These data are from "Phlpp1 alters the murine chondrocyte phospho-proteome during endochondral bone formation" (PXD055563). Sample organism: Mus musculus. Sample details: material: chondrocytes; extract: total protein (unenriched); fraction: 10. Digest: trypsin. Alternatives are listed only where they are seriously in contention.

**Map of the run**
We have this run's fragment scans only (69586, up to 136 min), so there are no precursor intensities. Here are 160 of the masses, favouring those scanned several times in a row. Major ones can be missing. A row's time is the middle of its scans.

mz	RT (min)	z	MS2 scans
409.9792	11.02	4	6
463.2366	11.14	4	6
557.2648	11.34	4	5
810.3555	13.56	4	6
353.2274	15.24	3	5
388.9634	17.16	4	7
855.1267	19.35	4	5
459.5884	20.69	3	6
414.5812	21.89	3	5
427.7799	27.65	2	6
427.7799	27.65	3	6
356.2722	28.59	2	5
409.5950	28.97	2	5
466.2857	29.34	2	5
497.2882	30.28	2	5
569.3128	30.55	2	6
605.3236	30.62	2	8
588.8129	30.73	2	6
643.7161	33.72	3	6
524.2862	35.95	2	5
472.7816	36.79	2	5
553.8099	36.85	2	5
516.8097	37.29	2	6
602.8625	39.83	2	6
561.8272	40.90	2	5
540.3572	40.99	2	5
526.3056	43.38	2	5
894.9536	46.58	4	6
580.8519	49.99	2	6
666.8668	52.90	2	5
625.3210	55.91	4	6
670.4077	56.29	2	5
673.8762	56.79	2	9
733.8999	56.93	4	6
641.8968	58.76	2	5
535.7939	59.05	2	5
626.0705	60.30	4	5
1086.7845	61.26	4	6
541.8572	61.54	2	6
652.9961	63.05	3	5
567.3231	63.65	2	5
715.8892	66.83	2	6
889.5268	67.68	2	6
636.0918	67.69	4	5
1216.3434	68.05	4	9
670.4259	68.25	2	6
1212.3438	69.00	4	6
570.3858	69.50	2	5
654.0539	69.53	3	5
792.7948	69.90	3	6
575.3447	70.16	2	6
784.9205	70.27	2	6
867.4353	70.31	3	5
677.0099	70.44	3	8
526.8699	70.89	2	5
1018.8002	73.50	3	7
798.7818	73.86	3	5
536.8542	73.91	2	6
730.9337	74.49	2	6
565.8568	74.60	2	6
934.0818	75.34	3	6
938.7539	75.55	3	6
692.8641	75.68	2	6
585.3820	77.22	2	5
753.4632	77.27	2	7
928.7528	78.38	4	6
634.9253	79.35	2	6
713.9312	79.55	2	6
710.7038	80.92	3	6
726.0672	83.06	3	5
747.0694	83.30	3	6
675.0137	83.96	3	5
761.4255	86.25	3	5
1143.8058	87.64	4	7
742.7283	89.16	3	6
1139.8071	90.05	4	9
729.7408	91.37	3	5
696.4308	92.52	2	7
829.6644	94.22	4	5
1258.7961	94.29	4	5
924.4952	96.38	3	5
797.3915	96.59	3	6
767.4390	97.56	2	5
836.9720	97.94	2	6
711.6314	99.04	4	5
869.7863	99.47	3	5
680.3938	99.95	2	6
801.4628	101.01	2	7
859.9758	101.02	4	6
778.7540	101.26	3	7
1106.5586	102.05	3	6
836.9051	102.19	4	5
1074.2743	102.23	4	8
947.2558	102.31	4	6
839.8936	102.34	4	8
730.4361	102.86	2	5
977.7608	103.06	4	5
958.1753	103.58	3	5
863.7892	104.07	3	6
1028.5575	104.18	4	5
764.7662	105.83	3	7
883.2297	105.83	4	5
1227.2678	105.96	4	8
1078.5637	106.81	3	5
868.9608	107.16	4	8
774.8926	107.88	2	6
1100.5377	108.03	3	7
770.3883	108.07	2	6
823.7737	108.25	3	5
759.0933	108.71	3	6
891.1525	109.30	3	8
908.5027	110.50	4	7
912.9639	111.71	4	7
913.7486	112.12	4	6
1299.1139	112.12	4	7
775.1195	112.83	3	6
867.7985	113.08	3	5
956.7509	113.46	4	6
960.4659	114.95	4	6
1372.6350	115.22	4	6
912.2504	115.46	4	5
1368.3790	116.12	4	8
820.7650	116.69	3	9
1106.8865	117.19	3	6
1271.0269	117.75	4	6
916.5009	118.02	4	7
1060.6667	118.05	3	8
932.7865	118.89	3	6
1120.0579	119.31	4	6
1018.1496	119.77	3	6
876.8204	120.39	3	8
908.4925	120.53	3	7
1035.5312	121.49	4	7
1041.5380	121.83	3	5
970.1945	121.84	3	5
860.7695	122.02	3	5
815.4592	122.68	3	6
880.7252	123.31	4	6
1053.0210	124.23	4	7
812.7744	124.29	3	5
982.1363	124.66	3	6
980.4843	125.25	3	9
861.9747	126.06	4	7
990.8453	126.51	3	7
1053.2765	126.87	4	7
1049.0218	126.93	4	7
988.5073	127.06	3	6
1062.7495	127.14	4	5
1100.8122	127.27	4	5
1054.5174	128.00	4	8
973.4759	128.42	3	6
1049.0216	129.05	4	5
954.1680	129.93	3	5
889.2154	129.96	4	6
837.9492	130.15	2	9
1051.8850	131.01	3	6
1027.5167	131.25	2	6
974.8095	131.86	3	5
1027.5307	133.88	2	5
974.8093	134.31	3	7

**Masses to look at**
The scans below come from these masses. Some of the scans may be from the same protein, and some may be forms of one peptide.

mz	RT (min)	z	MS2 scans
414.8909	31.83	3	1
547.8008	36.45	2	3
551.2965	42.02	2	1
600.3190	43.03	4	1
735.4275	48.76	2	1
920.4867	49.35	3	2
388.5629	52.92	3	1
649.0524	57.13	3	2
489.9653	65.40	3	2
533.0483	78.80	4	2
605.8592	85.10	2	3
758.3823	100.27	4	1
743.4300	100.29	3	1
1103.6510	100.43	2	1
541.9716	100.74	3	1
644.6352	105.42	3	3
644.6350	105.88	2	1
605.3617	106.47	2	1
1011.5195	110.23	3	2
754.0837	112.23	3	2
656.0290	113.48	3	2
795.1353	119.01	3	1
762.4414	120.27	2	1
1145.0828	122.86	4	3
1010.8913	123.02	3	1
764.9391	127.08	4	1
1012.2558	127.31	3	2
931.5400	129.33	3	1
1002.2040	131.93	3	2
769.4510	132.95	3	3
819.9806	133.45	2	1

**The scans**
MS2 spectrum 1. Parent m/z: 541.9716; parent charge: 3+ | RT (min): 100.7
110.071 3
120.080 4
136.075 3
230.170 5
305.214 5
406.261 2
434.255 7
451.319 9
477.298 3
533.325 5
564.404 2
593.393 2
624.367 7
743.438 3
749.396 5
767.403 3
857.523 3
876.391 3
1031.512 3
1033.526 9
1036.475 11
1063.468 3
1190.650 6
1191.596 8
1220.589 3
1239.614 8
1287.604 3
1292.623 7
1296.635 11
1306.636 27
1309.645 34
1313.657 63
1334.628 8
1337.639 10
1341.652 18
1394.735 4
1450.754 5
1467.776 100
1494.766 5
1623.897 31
Assigned peaks: immonium F at 120.080, intact tag at 305.214, a1+ at 406.261, b1+ at 434.255, y1+ at 451.319, y3+ at 593.393, b3-H2O+ at 749.396, b3+ at 767.403, b5+ at 1031.512, y7+ at 1190.650, prec+ at 1623.897
Best hit: (+304.21)-EWFLEAAK(+304.21), carrying a sodium ion in place of a proton (+21.982 Da) at an undetermined site (40%)
Protein: Glucose-6-phosphate isomerase (Gpi, P06745), if the peptide is right

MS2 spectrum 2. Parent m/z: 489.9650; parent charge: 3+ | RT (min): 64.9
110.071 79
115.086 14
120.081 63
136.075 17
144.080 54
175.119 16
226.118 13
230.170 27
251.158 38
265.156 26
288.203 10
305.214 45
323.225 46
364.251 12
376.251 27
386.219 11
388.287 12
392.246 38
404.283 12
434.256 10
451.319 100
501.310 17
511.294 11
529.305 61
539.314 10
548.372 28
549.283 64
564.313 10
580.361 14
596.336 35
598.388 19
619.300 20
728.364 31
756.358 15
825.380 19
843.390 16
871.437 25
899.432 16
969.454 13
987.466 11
Assigned peaks: immonium H at 110.071, immonium F at 120.081, b2++ at 265.156, intact tag at 305.214, a1+ at 364.251, b4++ at 386.219, b1+ at 392.246, y1+ at 451.319, a2+ at 501.310, b2-H2O+ at 511.294, b2+ at 529.305, y2+ at 598.388
Best hit: (+304.21)-SHIEVFK(+304.21) (99%)
Protein: Alpha-N-acetylgalactosaminidase (Naga, Q9QWR8)

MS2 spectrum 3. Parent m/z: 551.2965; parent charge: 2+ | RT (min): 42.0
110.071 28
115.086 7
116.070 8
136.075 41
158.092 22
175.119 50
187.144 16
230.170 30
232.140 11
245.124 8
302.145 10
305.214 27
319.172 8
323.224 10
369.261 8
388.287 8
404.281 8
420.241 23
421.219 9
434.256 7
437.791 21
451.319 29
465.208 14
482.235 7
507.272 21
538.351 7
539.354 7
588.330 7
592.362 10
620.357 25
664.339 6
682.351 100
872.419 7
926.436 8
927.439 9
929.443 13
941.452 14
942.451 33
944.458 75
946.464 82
Assigned peaks: immonium Y at 136.075, y1-NH3+ at 158.092, y1+ at 175.119, y2-NH3+ at 245.124, y3-NH3+ at 302.145, intact tag at 305.214, y3+ at 319.172, b1+ at 420.241, y4-NH3+ at 465.208, y4+ at 482.235, b2+ at 507.272, a3+ at 592.362, b3+ at 620.357, y6-H2O+ at 664.339, y6+ at 682.351
Best hit: (+304.21)-DSLYGSR (99%)
Protein: Glutaminyl-peptide cyclotransferase-like protein (Qpctl, Q8BH73) (or a close relative)

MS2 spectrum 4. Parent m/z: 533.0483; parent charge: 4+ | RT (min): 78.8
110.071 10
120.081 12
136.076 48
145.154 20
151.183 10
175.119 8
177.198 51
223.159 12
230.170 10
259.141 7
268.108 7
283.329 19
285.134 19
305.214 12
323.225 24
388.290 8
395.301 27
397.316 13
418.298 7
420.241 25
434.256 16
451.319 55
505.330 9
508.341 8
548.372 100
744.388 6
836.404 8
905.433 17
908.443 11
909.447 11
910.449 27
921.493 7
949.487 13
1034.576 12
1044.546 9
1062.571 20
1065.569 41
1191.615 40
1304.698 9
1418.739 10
Assigned peaks: immonium H at 110.071, immonium F at 120.081, immonium Y at 136.076, intact tag at 305.214, y1+ at 451.319, y2+ at 548.372, b4+ at 836.404, a5+ at 921.493, b5+ at 949.487, a6+ at 1034.576, b6+ at 1062.571, b7+ at 1191.615, b8+ at 1304.698, b9+ at 1418.739
Best hit: (+304.21)-FHC(+57.02)SLLELNYPK(+304.21) (99%)
Protein: Alpha-N-acetylgalactosaminidase (Naga, Q9QWR8)

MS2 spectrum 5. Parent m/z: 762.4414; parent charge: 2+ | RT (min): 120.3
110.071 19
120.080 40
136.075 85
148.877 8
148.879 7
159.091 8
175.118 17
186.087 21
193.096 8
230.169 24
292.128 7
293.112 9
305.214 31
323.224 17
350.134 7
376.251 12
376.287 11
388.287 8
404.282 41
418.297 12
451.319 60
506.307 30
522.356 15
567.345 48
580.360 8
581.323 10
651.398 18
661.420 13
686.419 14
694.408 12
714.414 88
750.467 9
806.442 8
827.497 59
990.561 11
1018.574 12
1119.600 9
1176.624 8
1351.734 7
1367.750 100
Assigned peaks: immonium F at 120.080, y1+ at 175.118, intact tag at 305.214, b1+ at 376.251, y4+ at 506.307, b4+ at 661.420, b7+ at 1018.574
Best hit: (+304.21)-ATALIEDIFAR (90%)
Protein: tRNA dimethylallyltransferase (Trit1, Q80UN9)

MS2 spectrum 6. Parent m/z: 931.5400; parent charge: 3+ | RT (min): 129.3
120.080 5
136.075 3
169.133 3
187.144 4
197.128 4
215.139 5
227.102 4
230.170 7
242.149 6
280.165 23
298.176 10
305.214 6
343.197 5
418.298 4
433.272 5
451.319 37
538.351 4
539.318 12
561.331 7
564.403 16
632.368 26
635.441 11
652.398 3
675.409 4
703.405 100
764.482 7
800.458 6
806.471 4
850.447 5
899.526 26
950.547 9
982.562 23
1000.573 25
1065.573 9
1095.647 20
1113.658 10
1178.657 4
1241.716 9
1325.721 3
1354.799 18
Assigned peaks: immonium F at 120.080, int PV-CO at 169.133, int TL-CO at 187.144, int PV at 197.128, int TL at 215.139, int LQ at 242.149, int PVT-H2O at 280.165, int PVT at 298.176, intact tag at 305.214, int TLQ at 343.197, b1+ at 433.272, y1+ at 451.319, int PVTLQ at 539.318, b2+ at 561.331, y2+ at 564.403, b3+ at 632.368, y3+ at 635.441, int PVTLQL at 652.398, a4+ at 675.409, b4+ at 703.405, y4+ at 764.482, b5+ at 800.458, b6+ at 899.526, y6+ at 950.547, b7-H2O+ at 982.562, b7+ at 1000.573, y7+ at 1065.573, b8-H2O+ at 1095.647, b8+ at 1113.658, y8+ at 1178.657, b9+ at 1241.716, y9+ at 1325.721, b10+ at 1354.799
Best hit: (+304.21)-QQAAPVTLQLLFLDGEEALK(+304.21) (99%)
Protein: Glutaminyl-peptide cyclotransferase-like protein (Qpctl, Q8BH73)

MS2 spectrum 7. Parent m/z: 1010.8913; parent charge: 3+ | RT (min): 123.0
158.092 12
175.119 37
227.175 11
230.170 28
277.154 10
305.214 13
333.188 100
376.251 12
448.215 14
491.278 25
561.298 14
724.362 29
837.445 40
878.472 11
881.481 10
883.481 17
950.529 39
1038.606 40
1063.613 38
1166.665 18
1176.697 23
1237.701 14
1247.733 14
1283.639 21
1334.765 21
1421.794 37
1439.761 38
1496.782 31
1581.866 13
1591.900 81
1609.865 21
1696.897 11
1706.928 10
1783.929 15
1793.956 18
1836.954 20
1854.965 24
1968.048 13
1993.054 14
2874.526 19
Assigned peaks: y1-NH3+ at 158.092, y1+ at 175.119, int LL at 227.175, int LY at 277.154, intact tag at 305.214, y3+ at 333.188, b1+ at 376.251, y4+ at 448.215, b2+ at 491.278, y5+ at 561.298, y6+ at 724.362, y7+ at 837.445, y8+ at 950.529, b4+ at 1038.606, y9+ at 1063.613, b5+ at 1166.665, y10+ at 1176.697, b6+ at 1237.701, y11+ at 1247.733, y12+ at 1334.765, y13+ at 1421.794, b8+ at 1439.761, b9+ at 1496.782, a10+ at 1581.866, y15+ at 1591.900, b10+ at 1609.865, b11+ at 1696.897, y16+ at 1706.928, b12+ at 1783.929, y17+ at 1793.956, b13-H2O+ at 1836.954, b13+ at 1854.965, b14+ at 1968.048, y19+ at 1993.054
Best hit: (+304.21)-ADK(+304.21)DQASDGLSSALLILYLDSAR (99%)
Protein: Extended synaptotagmin-2 (Esyt2, Q3TZZ7)

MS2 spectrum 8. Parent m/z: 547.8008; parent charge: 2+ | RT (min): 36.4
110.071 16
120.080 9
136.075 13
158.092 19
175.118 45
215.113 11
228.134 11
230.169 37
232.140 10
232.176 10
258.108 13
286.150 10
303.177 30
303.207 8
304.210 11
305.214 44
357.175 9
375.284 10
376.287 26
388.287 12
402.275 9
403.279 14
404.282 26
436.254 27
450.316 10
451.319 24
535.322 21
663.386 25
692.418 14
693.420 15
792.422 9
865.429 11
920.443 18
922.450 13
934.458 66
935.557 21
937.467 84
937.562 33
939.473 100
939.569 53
Assigned peaks: y1-NH3+ at 158.092, y1+ at 175.118, y2-NH3+ at 215.113, y2+ at 232.140, int EAG at 258.108, y3-NH3+ at 286.150, y3+ at 303.177, intact tag at 305.214, int VQE at 357.175, b1+ at 436.254, b2+ at 535.322, b3+ at 663.386, b4+ at 792.422
Best hit: (+304.21)-MVQEAGR (99%)
Protein: Aprataxin (Aptx, Q7TQC5)

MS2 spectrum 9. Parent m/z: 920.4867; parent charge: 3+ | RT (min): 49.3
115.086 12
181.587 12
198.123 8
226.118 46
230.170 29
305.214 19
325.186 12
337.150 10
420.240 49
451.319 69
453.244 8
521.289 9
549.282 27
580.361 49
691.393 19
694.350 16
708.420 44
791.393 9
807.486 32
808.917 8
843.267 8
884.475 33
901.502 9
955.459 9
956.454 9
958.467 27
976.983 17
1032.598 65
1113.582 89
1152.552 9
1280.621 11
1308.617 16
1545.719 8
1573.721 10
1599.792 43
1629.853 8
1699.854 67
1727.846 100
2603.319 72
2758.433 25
Assigned peaks: int QP-CO at 198.123, int QP at 226.118, intact tag at 305.214, int PQV at 325.186, b1+ at 420.240, y1+ at 451.319, int QPQV at 453.244, a2+ at 521.289, b2+ at 549.282, y2+ at 580.361, y3-NH3+ at 691.393, y3+ at 708.420, b11-H2O++ at 791.393, y4+ at 807.486, b5-NH3+ at 884.475, b5+ at 901.502, b14++ at 976.983, y6+ at 1032.598, b7+ at 1113.582, b11+ at 1599.792, a12+ at 1699.854, b12+ at 1727.846
Best hit: (+304.21)-DEPVRPDQETQQPQVQEK(+304.21) (99%)
Protein: TP53-binding protein 1 (Tp53bp1, P70399)

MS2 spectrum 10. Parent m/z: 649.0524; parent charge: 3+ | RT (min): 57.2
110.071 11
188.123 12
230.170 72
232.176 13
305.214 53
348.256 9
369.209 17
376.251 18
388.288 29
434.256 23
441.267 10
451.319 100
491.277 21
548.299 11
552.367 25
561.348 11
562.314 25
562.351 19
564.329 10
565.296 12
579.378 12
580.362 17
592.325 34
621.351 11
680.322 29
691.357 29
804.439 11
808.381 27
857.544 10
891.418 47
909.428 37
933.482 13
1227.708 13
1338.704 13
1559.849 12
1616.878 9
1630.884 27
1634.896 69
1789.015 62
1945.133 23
Assigned peaks: intact tag at 305.214, a1+ at 348.256, b1+ at 376.251, y1+ at 451.319, b3+ at 562.314, y2-H2O+ at 562.351, y2+ at 580.362, b4+ at 691.357, b5+ at 804.439, b6+ at 933.482, prec+ at 1945.133
Best hit: (+304.21)-AADEIEK(+304.21)EK(+304.21) (98%)
Protein: Ubiquitin thioesterase otulin (Otulin, Q3UCV8)

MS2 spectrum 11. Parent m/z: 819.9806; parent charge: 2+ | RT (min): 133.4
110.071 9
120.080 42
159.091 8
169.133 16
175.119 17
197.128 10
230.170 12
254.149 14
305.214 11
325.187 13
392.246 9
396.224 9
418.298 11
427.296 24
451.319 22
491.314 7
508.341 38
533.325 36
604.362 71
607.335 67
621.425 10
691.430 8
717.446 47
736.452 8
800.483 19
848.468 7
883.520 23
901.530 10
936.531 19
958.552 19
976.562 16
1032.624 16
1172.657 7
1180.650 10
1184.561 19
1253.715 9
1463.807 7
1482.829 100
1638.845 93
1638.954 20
Assigned peaks: immonium F at 120.080, immonium W at 159.091, y1+ at 175.119, intact tag at 305.214, b1+ at 392.246, b2+ at 491.314, y4+ at 607.335, b4+ at 691.430, b7+ at 1032.624, prec+ at 1638.954
Best hit: (+304.21)-SVLSILDWFVR (99%)
Protein: Alpha-N-acetylgalactosaminidase (Naga, Q9QWR8)

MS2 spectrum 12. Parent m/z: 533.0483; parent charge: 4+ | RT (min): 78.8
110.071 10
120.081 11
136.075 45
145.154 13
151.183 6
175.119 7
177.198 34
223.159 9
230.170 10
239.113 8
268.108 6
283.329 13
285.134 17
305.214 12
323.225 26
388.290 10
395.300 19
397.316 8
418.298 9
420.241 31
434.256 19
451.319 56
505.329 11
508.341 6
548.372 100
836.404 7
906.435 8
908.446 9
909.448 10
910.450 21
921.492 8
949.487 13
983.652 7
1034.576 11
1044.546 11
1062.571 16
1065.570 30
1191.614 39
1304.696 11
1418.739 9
Same precursor as scan 4 and at about the same time. Recurring here: scan 4's b4+, b5+, b6+, b7+, b8+, b9+, y1+ and y2+.
Assigned peaks: immonium H at 110.071, immonium F at 120.081, immonium Y at 136.075, intact tag at 305.214, y1+ at 451.319, y2+ at 548.372, b4+ at 836.404, a5+ at 921.492, b5+ at 949.487, a6+ at 1034.576, b6+ at 1062.571, b7+ at 1191.614, b8+ at 1304.696, b9+ at 1418.739
Best hit: (+304.21)-FHC(+57.02)SLLELNYPK(+304.21) (99%)
Protein: Alpha-N-acetylgalactosaminidase (Naga, Q9QWR8)

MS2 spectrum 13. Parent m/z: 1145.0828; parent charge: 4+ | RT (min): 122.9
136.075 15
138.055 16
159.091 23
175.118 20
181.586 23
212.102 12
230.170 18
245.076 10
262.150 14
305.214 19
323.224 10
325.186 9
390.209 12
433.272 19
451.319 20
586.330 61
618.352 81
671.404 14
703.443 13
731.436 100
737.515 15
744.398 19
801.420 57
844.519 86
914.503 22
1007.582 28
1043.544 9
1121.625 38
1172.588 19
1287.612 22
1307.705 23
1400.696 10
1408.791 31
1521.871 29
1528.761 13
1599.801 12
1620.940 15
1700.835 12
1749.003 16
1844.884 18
Assigned peaks: immonium Y at 136.075, immonium W at 159.091, y1+ at 175.118, int DE at 245.076, y2+ at 262.150, intact tag at 305.214, int PVQ at 325.186, y3+ at 390.209, b1+ at 433.272, y5+ at 586.330, b3+ at 618.352, a4+ at 703.443, b4+ at 731.436, y7+ at 744.398, y8+ at 801.420, b5+ at 844.519, y9+ at 914.503, b6+ at 1007.582, y10+ at 1043.544, b7+ at 1121.625, y11+ at 1172.588, y12+ at 1287.612, b8+ at 1307.705, y13+ at 1400.696, y14+ at 1528.761, y15+ at 1599.801, y16+ at 1700.835
Best hit: (+304.21)-QGQIIYNWQGAQSTQDEVAASAILTAQLDEELGGTPVQSR (99%)
Protein: Gelsolin (Gsn, P13020)

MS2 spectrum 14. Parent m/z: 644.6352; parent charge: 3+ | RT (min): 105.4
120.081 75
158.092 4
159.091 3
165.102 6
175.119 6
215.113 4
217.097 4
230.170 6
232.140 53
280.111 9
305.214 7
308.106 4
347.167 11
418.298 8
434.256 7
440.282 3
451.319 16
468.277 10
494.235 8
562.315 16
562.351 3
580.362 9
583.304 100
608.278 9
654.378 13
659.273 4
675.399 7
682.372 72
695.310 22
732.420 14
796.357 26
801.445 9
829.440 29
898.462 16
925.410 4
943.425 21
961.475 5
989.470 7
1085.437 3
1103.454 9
Assigned peaks: immonium F at 120.081, y1-NH3+ at 158.092, y1+ at 175.119, y2-NH3+ at 215.113, y2+ at 232.140, int FC(+57.02)-CO at 280.111, intact tag at 305.214, int FC(+57.02) at 308.106, y3+ at 347.167, a1+ at 440.282, b1+ at 468.277, y4+ at 494.235, b2+ at 583.304, y5+ at 608.278, a3+ at 654.378, b3+ at 682.372, y6+ at 695.310, y7+ at 796.357, a4+ at 801.445, b4+ at 829.440, y8-H2O+ at 925.410, y8+ at 943.425, a5+ at 961.475, b5+ at 989.470, y9-H2O+ at 1085.437, y9+ at 1103.454
Best hit: (+304.21)-YDVFC(+57.02)FTSNFN(+0.98)GR (99%)
Protein: Hyaluronan and proteoglycan link protein 1 (Hapln1, Q9QUP5)

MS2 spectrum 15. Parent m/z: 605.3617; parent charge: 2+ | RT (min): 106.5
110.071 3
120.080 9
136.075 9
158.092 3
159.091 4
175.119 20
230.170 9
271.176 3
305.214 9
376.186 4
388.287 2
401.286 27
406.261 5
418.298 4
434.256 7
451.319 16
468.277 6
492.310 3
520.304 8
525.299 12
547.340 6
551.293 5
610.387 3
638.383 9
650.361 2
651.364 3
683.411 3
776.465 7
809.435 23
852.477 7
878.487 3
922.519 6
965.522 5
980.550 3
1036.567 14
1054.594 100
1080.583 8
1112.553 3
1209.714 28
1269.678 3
Assigned peaks: immonium F at 120.080, y1-NH3+ at 158.092, y1+ at 175.119, y2-NH3+ at 271.176, intact tag at 305.214, int IFD at 376.186, y3+ at 401.286, a1+ at 406.261, b1+ at 434.256, b2+ at 547.340, y6+ at 776.465, b4+ at 809.435, b5+ at 922.519, prec+ at 1209.714
Best hit: (+304.21)-EIFDLIR (99%)
Protein: Cytosolic iron-sulfur assembly component 2B (Ciao2b, Q9D187)

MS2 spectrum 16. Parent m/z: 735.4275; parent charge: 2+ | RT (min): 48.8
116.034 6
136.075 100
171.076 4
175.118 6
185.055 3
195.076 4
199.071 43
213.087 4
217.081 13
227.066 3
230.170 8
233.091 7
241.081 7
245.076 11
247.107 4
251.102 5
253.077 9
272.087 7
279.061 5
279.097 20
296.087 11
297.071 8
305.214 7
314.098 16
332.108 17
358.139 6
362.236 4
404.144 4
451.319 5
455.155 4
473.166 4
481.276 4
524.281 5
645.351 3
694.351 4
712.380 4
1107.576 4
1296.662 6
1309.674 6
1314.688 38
Assigned peaks: intact tag at 305.214, y1+ at 451.319
Best hit: (+304.21)-SEALQGEK(+304.21) (60%)
Protein: Terminal uridylyltransferase 4 (Tut4, B2RX14), if the peptide is right

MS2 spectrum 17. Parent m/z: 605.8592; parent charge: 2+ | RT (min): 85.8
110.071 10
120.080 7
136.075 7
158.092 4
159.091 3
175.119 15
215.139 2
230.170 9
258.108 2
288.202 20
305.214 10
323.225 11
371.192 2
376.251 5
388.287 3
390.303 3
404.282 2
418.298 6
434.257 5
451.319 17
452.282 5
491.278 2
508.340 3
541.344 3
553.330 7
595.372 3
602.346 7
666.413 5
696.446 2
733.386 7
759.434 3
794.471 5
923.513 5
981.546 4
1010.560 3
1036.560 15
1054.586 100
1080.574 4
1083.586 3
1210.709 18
Assigned peaks: immonium F at 120.080, y1-NH3+ at 158.092, y1+ at 175.119, y2+ at 288.202, intact tag at 305.214, int LQE at 371.192, b1+ at 452.282, b2+ at 553.330, b3+ at 666.413, y6+ at 759.434, b4+ at 794.471, b5+ at 923.513, prec+ at 1210.709
Best hit: (+304.21)-FTLQELR (99%)
Protein: RILP-like protein 1 (Rilpl1, Q9JJC6) (or a close relative)

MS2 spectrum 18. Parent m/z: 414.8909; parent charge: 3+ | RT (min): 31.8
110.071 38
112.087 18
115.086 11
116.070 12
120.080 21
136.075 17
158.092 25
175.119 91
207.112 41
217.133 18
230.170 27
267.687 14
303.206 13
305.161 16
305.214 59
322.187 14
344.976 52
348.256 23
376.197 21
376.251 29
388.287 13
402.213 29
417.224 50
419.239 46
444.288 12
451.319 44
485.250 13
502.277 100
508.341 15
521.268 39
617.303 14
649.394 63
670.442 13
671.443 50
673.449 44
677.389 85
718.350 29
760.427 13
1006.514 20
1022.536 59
Assigned peaks: immonium R-NH3 at 112.087, immonium F at 120.080, y1-NH3+ at 158.092, y1+ at 175.119, y2-NH3+ at 305.161, intact tag at 305.214, y2+ at 322.187, y3-NH3+ at 402.213, y3+ at 419.239, y4-CH4SO+ at 502.277, y5-CH4SO+ at 617.303, a3+ at 649.394, b3+ at 677.389, y6-CH4SO+ at 718.350, b4-CH4SO+ at 760.427
Best hit: (+304.21)-RTDM(+15.99)PFR (99%)
Protein: Alpha-N-acetylgalactosaminidase (Naga, Q9QWR8)

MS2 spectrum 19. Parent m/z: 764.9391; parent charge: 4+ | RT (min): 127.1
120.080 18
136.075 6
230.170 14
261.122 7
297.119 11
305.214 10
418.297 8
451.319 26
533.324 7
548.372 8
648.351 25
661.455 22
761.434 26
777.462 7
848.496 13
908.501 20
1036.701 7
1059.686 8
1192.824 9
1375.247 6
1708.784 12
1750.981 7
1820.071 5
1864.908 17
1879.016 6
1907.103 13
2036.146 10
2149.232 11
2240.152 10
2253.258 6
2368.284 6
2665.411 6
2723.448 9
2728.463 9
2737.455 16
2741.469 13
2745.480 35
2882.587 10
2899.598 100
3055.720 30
Assigned peaks: immonium F at 120.080, intact tag at 305.214, b1+ at 418.297, y1+ at 451.319, b2+ at 533.324, b3+ at 648.351, y3+ at 661.455, b4+ at 761.434, b5+ at 908.501, y5+ at 1192.824, y10+ at 1820.071, b13+ at 1864.908, y11+ at 1907.103, y12+ at 2036.146, y13+ at 2149.232
Best hit: (+304.21)-LDDLFLESFEITDVK(+304.21)PLK(+304.21) + a sodium ion in place of a proton (+21.982 Da) (site open) (90%)
Protein: RNA-binding protein PNO1 (Pno1, Q9CPS7)

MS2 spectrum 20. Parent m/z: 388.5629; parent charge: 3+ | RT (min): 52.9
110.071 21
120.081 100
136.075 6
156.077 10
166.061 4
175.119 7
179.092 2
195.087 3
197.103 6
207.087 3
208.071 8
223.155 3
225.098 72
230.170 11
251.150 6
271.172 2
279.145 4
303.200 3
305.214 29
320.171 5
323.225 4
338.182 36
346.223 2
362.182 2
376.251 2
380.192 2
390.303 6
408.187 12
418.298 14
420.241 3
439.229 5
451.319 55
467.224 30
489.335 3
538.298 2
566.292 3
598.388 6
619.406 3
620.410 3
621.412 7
Relative to scan 2, this peptide measures about 304.21 Da lighter. Recurring here: that scan's y1+ and y2+. Moved by the same mass: scan 2's b2+ to 225.098.
Assigned peaks: immonium H at 110.071, immonium F at 120.081, a2+ at 197.103, b2-H2O+ at 207.087, int HI-CO at 223.155, b2+ at 225.098, int HI at 251.150, intact tag at 305.214, b3-H2O+ at 320.171, b3+ at 338.182, int HIE-H2O at 362.182, int HIE at 380.192, a4+ at 439.229, y1+ at 451.319, b4+ at 467.224, a5+ at 538.298, b5+ at 566.292, y2+ at 598.388
Best hit: SHIEVFK(+304.21) (98%)
Protein: Alpha-N-acetylgalactosaminidase (Naga, Q9QWR8)

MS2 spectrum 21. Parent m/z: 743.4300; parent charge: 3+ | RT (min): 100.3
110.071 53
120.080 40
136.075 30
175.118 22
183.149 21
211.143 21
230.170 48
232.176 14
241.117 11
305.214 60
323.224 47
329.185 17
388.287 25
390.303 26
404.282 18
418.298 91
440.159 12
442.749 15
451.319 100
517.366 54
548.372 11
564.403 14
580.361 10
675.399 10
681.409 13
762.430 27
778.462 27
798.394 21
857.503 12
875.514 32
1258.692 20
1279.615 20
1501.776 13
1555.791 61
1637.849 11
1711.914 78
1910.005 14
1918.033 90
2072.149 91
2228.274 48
Assigned peaks: intact tag at 305.214, a1+ at 390.303, b1+ at 418.298, y1+ at 451.319, b2+ at 517.366, y9+ at 1258.692, y11+ at 1501.776, y13+ at 1711.914, prec+ at 2228.274
Best hit: (+304.21)-LVPINEGGTTELLNK(+304.21) with a sodium ion in place of a proton (+21.982 Da) (unlocalised) (40%)
Protein: Leucine zipper transcription factor-like protein 1 (Lztfl1, Q9JHQ5), if the peptide is right

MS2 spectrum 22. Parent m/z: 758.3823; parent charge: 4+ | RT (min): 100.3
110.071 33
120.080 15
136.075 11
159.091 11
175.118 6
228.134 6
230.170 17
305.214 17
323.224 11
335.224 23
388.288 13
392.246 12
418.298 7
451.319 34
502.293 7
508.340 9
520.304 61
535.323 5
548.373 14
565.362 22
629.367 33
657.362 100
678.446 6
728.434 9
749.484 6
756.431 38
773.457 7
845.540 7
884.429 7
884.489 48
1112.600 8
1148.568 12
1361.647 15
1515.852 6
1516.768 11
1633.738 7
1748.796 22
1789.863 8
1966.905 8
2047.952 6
Assigned peaks: immonium H at 110.071, immonium F at 120.080, immonium W at 159.091, int VQ at 228.134, intact tag at 305.214, b1+ at 392.246, y1+ at 451.319, b2-H2O+ at 502.293, y2+ at 508.340, b2+ at 520.304, y3+ at 565.362, a3+ at 629.367, b3+ at 657.362, y4+ at 678.446, a4+ at 728.434, y5+ at 749.484, b4+ at 756.431, b5+ at 884.489, b7+ at 1112.600, b13+ at 1748.796, y14+ at 1789.863, b15+ at 1966.905, y16+ at 2047.952
Best hit: (+304.21)-SQHVQVEEGSEPDAFWEALGGK(+304.21) + a sodium ion in place of a proton (+21.982 Da) (site open) (90%)
Protein: Gelsolin (Gsn, P13020)

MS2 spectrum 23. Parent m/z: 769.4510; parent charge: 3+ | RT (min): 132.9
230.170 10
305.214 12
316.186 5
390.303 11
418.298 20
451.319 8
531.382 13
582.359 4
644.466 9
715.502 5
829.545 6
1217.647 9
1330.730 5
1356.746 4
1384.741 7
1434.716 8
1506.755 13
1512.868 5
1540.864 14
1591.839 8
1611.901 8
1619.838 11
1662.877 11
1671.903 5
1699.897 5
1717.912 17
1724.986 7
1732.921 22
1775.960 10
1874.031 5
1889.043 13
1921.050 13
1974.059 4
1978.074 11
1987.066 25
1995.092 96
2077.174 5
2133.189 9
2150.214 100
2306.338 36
Assigned peaks: intact tag at 305.214, a1+ at 390.303, b1+ at 418.298, y1+ at 451.319, b2+ at 531.382, y2+ at 582.359, b3+ at 644.466, b4+ at 715.502, b5+ at 829.545, y8+ at 1217.647, y9+ at 1330.730, a11+ at 1512.868, b11+ at 1540.864, y11+ at 1591.839, b12+ at 1611.901, y12+ at 1662.877, b13+ at 1724.986, y13+ at 1775.960, y14+ at 1889.043, prec+ at 2306.338
Best hit: (+304.21)-ILLANFLAQTEALMK(+304.21) + a sodium ion in place of a proton (+21.982 Da) (site open) (90%)
Protein: Glucose-6-phosphate isomerase (Gpi, P06745)

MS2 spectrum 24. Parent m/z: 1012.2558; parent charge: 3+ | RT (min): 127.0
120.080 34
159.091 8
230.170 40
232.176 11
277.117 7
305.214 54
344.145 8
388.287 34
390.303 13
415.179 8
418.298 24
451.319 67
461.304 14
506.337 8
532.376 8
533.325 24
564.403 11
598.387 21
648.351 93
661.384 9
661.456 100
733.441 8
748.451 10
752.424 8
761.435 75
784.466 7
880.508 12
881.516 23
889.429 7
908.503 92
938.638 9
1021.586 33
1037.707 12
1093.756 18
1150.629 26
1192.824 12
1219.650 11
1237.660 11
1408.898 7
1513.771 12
Compared with scan 19, this peptide measures about 21.98 Da lighter. Recurring here: that scan's b1+, b2+, b3+, b4+, b5+, y1+, y3+ and y5+.
Assigned peaks: immonium F at 120.080, int FE at 277.117, intact tag at 305.214, int DDL at 344.145, a1+ at 390.303, b1+ at 418.298, y1+ at 451.319, int VK(+304.21) at 532.376, b2+ at 533.325, y2+ at 564.403, b3+ at 648.351, y3+ at 661.456, a4+ at 733.441, int TDVK(+304.21) at 748.451, b4+ at 761.435, a5+ at 880.508, b5+ at 908.503, b6+ at 1021.586, y4+ at 1093.756, b7+ at 1150.629, y5+ at 1192.824, b8-H2O+ at 1219.650, b8+ at 1237.660, y7+ at 1408.898, b10+ at 1513.771
Best hit: (+304.21)-LDDLFLESFEITDVK(+304.21)PLK(+304.21) (99%)
Protein: RNA-binding protein PNO1 (Pno1, Q9CPS7)

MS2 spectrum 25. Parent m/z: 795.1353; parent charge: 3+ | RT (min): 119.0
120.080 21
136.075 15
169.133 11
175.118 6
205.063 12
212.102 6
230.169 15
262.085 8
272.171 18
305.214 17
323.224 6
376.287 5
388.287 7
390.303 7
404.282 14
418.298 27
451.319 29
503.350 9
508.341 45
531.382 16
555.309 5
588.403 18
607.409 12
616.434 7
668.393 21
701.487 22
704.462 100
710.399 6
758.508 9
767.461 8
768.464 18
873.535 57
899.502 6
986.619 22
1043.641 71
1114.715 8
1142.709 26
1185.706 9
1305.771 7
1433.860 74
Assigned peaks: immonium Y at 136.075, int GM(+15.99) at 205.063, int GM(+15.99)G at 262.085, intact tag at 305.214, a1+ at 390.303, b1+ at 418.298, y1+ at 451.319, y2+ at 508.341, b2+ at 531.382, b3+ at 588.403, y3+ at 607.409, b4+ at 701.487, y4+ at 704.462, b5+ at 758.508, b6+ at 873.535, b7+ at 986.619, b8+ at 1043.641, a9+ at 1114.715, b9+ at 1142.709, b10+ at 1305.771
Best hit: (+304.21)-ILGLGDLGVYGM(+15.99)GIPVGK(+304.21) (99%)
Protein: NAD-dependent malic enzyme, mitochondrial (Me2, Q99KE1)

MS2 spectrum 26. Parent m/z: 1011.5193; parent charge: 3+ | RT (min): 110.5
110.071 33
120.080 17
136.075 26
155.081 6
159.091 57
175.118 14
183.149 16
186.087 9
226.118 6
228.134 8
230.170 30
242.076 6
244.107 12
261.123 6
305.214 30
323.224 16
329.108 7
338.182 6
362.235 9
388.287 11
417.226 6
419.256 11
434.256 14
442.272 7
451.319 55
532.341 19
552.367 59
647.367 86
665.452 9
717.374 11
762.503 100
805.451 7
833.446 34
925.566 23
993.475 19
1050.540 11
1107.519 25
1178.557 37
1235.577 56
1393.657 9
Assigned peaks: immonium Y at 136.075, immonium W at 159.091, int NA at 186.087, int VQ at 228.134, int GW at 244.107, int YP at 261.123, intact tag at 305.214, b1+ at 362.235, b2+ at 419.256, y1+ at 451.319, b3+ at 532.341, y2+ at 552.367, b4+ at 647.367, y3+ at 665.452, y4+ at 762.503, a5+ at 805.451, b5+ at 833.446, y5+ at 925.566, b6+ at 993.475, b7+ at 1107.519, b8+ at 1178.557, b9+ at 1235.577
Best hit: (+304.21)-GGLDWC(+57.02)NAGWLSDGSVQYPITK(+304.21) (99%)
Protein: Hyaluronan and proteoglycan link protein 1 (Hapln1, Q9QUP5)

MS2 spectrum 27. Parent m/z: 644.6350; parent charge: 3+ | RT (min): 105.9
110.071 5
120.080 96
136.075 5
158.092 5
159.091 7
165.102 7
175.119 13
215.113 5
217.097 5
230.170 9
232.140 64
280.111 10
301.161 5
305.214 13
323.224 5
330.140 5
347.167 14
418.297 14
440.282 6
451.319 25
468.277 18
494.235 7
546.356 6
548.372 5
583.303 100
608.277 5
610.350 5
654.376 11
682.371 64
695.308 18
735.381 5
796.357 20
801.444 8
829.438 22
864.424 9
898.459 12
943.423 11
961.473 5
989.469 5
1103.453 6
The same precursor as scan 14 and at about the same time. Shared peaks include that scan's y2+, y3+, y4+, y5+, y6+, y7+, y8+ and y9+.
Assigned peaks: immonium F at 120.080, immonium Y at 136.075, y1-NH3+ at 158.092, y1+ at 175.119, y2-NH3+ at 215.113, y2+ at 232.140, intact tag at 305.214, y3-NH3+ at 330.140, y3+ at 347.167, a1+ at 440.282, b1+ at 468.277, y4+ at 494.235, b2+ at 583.303, y5+ at 608.277, a3+ at 654.376, b3+ at 682.371, y6+ at 695.308, y7+ at 796.357, a4+ at 801.444, b4+ at 829.438, y8+ at 943.423, a5+ at 961.473, b5+ at 989.469, y9+ at 1103.453
Best hit: (+304.21)-YDVFC(+57.02)FTSNFN(+0.98)GR (99%)
Protein: Hyaluronan and proteoglycan link protein 1 (Hapln1, Q9QUP5)

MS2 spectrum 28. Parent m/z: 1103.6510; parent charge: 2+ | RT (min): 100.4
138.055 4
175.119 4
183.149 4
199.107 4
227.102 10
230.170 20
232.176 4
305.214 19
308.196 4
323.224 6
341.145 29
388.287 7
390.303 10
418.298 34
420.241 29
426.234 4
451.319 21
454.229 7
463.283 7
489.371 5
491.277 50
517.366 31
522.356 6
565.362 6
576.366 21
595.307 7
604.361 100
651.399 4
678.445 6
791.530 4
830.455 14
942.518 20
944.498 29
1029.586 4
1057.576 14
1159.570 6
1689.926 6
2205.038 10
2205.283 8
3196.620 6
Assigned peaks: intact tag at 305.214, a1+ at 390.303, b1+ at 418.298, y1+ at 451.319, int PINE at 454.229, a2+ at 489.371, b2+ at 517.366, y2+ at 565.362, y3+ at 678.445, y4+ at 791.530, y13+ at 1689.926
Best hit: (+304.21)-LVPINEGGTTELLNK(+304.21) (90%)
Protein: Leucine zipper transcription factor-like protein 1 (Lztfl1, Q9JHQ5)

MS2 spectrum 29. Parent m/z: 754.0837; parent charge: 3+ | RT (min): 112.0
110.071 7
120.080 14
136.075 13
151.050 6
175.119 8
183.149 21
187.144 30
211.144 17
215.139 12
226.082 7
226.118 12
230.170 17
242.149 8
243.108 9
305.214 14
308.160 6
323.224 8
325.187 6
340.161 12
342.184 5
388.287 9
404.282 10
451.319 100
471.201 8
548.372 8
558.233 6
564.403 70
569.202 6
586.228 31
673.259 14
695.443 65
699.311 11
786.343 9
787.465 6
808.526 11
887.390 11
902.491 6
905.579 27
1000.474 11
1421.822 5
Assigned peaks: int PL-CO at 183.149, a2+ at 187.144, int PL at 211.144, b2+ at 215.139, int PQ at 226.118, int LQ at 242.149, int QN at 243.108, intact tag at 305.214, int NPL at 325.187, int PQN at 340.161, int PLM at 342.184, y1+ at 451.319, int PQNM at 471.201, y2+ at 564.403, int PQNMD at 586.228, y3+ at 695.443, int PQNMDI at 699.311, y4+ at 808.526, b8+ at 887.390, y5+ at 905.579, b9+ at 1000.474
Best hit: TISPQNMDILQNPLMIK(+304.21) (99%)
Protein: Alpha-N-acetylgalactosaminidase (Naga, Q9QWR8)

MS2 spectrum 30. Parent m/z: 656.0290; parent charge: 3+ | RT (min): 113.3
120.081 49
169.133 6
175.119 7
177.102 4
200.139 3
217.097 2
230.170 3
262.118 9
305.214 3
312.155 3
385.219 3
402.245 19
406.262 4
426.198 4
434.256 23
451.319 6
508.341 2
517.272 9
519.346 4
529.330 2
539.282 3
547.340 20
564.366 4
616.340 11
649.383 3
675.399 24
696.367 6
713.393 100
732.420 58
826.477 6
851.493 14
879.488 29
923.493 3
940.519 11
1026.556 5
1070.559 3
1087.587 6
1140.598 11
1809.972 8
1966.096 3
Assigned peaks: immonium F at 120.081, y1+ at 175.119, int FN at 262.118, intact tag at 305.214, int PVD at 312.155, y3-NH3+ at 385.219, y3+ at 402.245, a1+ at 406.262, int PVDN at 426.198, b1+ at 434.256, y4+ at 517.272, a2+ at 519.346, b2-H2O+ at 529.330, int PVDNL at 539.282, b2+ at 547.340, y5+ at 616.340, b3+ at 675.399, y6-NH3+ at 696.367, y6+ at 713.393, b4+ at 732.420, y7+ at 826.477, a5+ at 851.493, b5+ at 879.488, y8-NH3+ at 923.493, y8+ at 940.519, b6+ at 1026.556, y9-NH3+ at 1070.559, y9+ at 1087.587, b7+ at 1140.598
Best hit: (+304.21)-EIQGFFNIPVDNLR (99%)
Protein: Phosphoribosyl pyrophosphate synthase-associated protein 2 (Prpsap2, Q8R574)

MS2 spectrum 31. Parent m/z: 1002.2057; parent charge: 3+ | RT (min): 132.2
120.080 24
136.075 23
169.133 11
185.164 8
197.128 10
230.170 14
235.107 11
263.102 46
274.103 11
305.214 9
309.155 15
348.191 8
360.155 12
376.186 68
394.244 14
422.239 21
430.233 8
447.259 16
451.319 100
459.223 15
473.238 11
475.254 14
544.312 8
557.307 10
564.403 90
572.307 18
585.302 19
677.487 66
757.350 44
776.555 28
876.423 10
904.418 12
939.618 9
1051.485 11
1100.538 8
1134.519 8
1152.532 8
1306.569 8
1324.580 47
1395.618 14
Assigned peaks: immonium F at 120.080, immonium Y at 136.075, int VP-CO at 169.133, int VP at 197.128, a2+ at 235.107, b2+ at 263.102, int TGD at 274.103, intact tag at 305.214, int PPN at 309.155, a3+ at 348.191, b3+ at 376.186, int PPNL at 422.239, a4+ at 447.259, y1+ at 451.319, b4+ at 475.254, a5+ at 544.312, y2+ at 564.403, b5+ at 572.307, int PPNLY at 585.302, y3+ at 677.487, y4+ at 776.555, y5+ at 939.618
Best hit: FDLVPVPPNLYGDFFTGDAYVILK(+304.21) (90%)
Protein: Gelsolin (Gsn, P13020)

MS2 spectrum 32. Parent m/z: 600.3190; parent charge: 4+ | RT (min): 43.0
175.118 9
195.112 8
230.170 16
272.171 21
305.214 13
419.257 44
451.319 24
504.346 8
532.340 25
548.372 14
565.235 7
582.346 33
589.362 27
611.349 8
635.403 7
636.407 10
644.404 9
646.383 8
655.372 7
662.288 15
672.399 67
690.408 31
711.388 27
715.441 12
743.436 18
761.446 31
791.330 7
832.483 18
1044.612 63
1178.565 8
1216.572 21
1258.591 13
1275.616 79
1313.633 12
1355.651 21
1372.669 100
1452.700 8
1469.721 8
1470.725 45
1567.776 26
Assigned peaks: y1+ at 175.118, int PP at 195.112, y2+ at 272.171, intact tag at 305.214, b1+ at 419.257, a2+ at 504.346, b2+ at 532.340, int PGSHAD at 565.235, y5+ at 582.346, b3+ at 589.362, b4-H2O+ at 672.399, b4+ at 690.408, y6+ at 711.388, b5-H2O+ at 743.436, b5+ at 761.446, b6+ at 832.483, y11+ at 1178.565, y12-NH3+ at 1258.591, y12+ at 1275.616, y13-NH3+ at 1355.651, y13+ at 1372.669, y14-NH3+ at 1452.700, y14+ at 1469.721
Best hit: (+304.21)-NLGTAAPPPPGSHADEPGRPR (99%)
Protein: Ribosomal oxygenase 1 (Riox1, Q9JJF3)

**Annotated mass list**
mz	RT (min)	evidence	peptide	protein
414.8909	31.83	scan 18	(+304.21)-RTDM(+15.99)PFR	Naga
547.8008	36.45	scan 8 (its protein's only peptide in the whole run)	(+304.21)-MVQEAGR	Aptx (rests on one peptide)
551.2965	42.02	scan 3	(+304.21)-DSLYGSR	Qpctl (or a close relative)
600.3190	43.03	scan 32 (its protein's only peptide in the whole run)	(+304.21)-NLGTAAPPPPGSHADEPGRPR	Riox1 (rests on one peptide)
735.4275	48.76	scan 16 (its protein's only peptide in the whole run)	(+304.21)-SEALQGEK(+304.21) (uncertain)	Tut4, if the peptide is right (rests on one peptide)
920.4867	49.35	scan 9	(+304.21)-DEPVRPDQETQQPQVQEK(+304.21)	Tp53bp1
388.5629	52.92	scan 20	SHIEVFK(+304.21)	Naga
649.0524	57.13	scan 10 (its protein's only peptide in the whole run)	(+304.21)-AADEIEK(+304.21)EK(+304.21)	Otulin (rests on one peptide)
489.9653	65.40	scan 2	(+304.21)-SHIEVFK(+304.21)	Naga
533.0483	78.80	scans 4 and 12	(+304.21)-FHC(+57.02)SLLELNYPK(+304.21)	Naga
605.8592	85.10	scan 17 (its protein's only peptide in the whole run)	(+304.21)-FTLQELR	Rilpl1 (or a close relative) (rests on one peptide)
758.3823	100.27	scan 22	(+304.21)-SQHVQVEEGSEPDAFWEALGGK(+304.21) with a sodium ion in place of a proton (+21.982 Da); the site is not settled	Gsn
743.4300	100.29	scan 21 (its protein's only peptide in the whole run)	(+304.21)-LVPINEGGTTELLNK(+304.21) with a sodium ion in place of a proton (+21.982 Da); the site is not settled (only a guess)	Lztfl1, if the peptide is right (rests on one peptide)
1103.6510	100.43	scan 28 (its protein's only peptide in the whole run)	(+304.21)-LVPINEGGTTELLNK(+304.21)	Lztfl1 (rests on one peptide)
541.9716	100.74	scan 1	(+304.21)-EWFLEAAK(+304.21) with a sodium ion in place of a proton (+21.982 Da); the site is not settled (only a guess)	Gpi, if the peptide is right
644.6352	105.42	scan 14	(+304.21)-YDVFC(+57.02)FTSNFN(+0.98)GR	Hapln1
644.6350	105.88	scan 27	(+304.21)-YDVFC(+57.02)FTSNFN(+0.98)GR	Hapln1
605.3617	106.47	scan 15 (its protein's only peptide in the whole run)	(+304.21)-EIFDLIR	Ciao2b (rests on one peptide)
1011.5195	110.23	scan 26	(+304.21)-GGLDWC(+57.02)NAGWLSDGSVQYPITK(+304.21)	Hapln1
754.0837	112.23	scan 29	TISPQNMDILQNPLMIK(+304.21)	Naga
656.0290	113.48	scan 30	(+304.21)-EIQGFFNIPVDNLR	Prpsap2
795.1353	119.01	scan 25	(+304.21)-ILGLGDLGVYGM(+15.99)GIPVGK(+304.21)	Me2
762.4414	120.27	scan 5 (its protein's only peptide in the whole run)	(+304.21)-ATALIEDIFAR	Trit1 (rests on one peptide)
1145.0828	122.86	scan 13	(+304.21)-QGQIIYNWQGAQSTQDEVAASAILTAQLDEELGGTPVQSR	Gsn
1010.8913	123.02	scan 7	(+304.21)-ADK(+304.21)DQASDGLSSALLILYLDSAR	Esyt2
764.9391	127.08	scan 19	(+304.21)-LDDLFLESFEITDVK(+304.21)PLK(+304.21) with a sodium ion in place of a proton (+21.982 Da) (unlocalised)	Pno1
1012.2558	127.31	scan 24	(+304.21)-LDDLFLESFEITDVK(+304.21)PLK(+304.21)	Pno1
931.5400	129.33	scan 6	(+304.21)-QQAAPVTLQLLFLDGEEALK(+304.21)	Qpctl
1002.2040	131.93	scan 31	FDLVPVPPNLYGDFFTGDAYVILK(+304.21)	Gsn
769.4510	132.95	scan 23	(+304.21)-ILLANFLAQTEALMK(+304.21) with a sodium ion in place of a proton (+21.982 Da) (unlocalised)	Gpi
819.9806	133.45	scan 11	(+304.21)-SVLSILDWFVR	Naga

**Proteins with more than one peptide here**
- Scans 2, 4, 11, 12, 18, 20 and 29: 5 peptides of Alpha-N-acetylgalactosaminidase (Naga, Q9QWR8). These scans cover residues 224-234, 288-304, 322-328 and 344-362 of its 415 residues.
- Scans 3 and 6: 2 peptides of Glutaminyl-peptide cyclotransferase-like protein (Qpctl, Q8BH73). These scans cover residues 211-230 and 236-242 of its 383 residues. 1 of the peptides could also come from a close relative.
- Scans 13, 22 and 31: 3 peptides of Gelsolin (Gsn, P13020). These scans cover residues 74-97, 484-523 and 625-646 of its 780 residues.
- Scans 14, 26 and 27: 2 peptides of Hyaluronan and proteoglycan link protein 1 (Hapln1, Q9QUP5). These scans cover residues 202-223 and 250-262 of its 356 residues.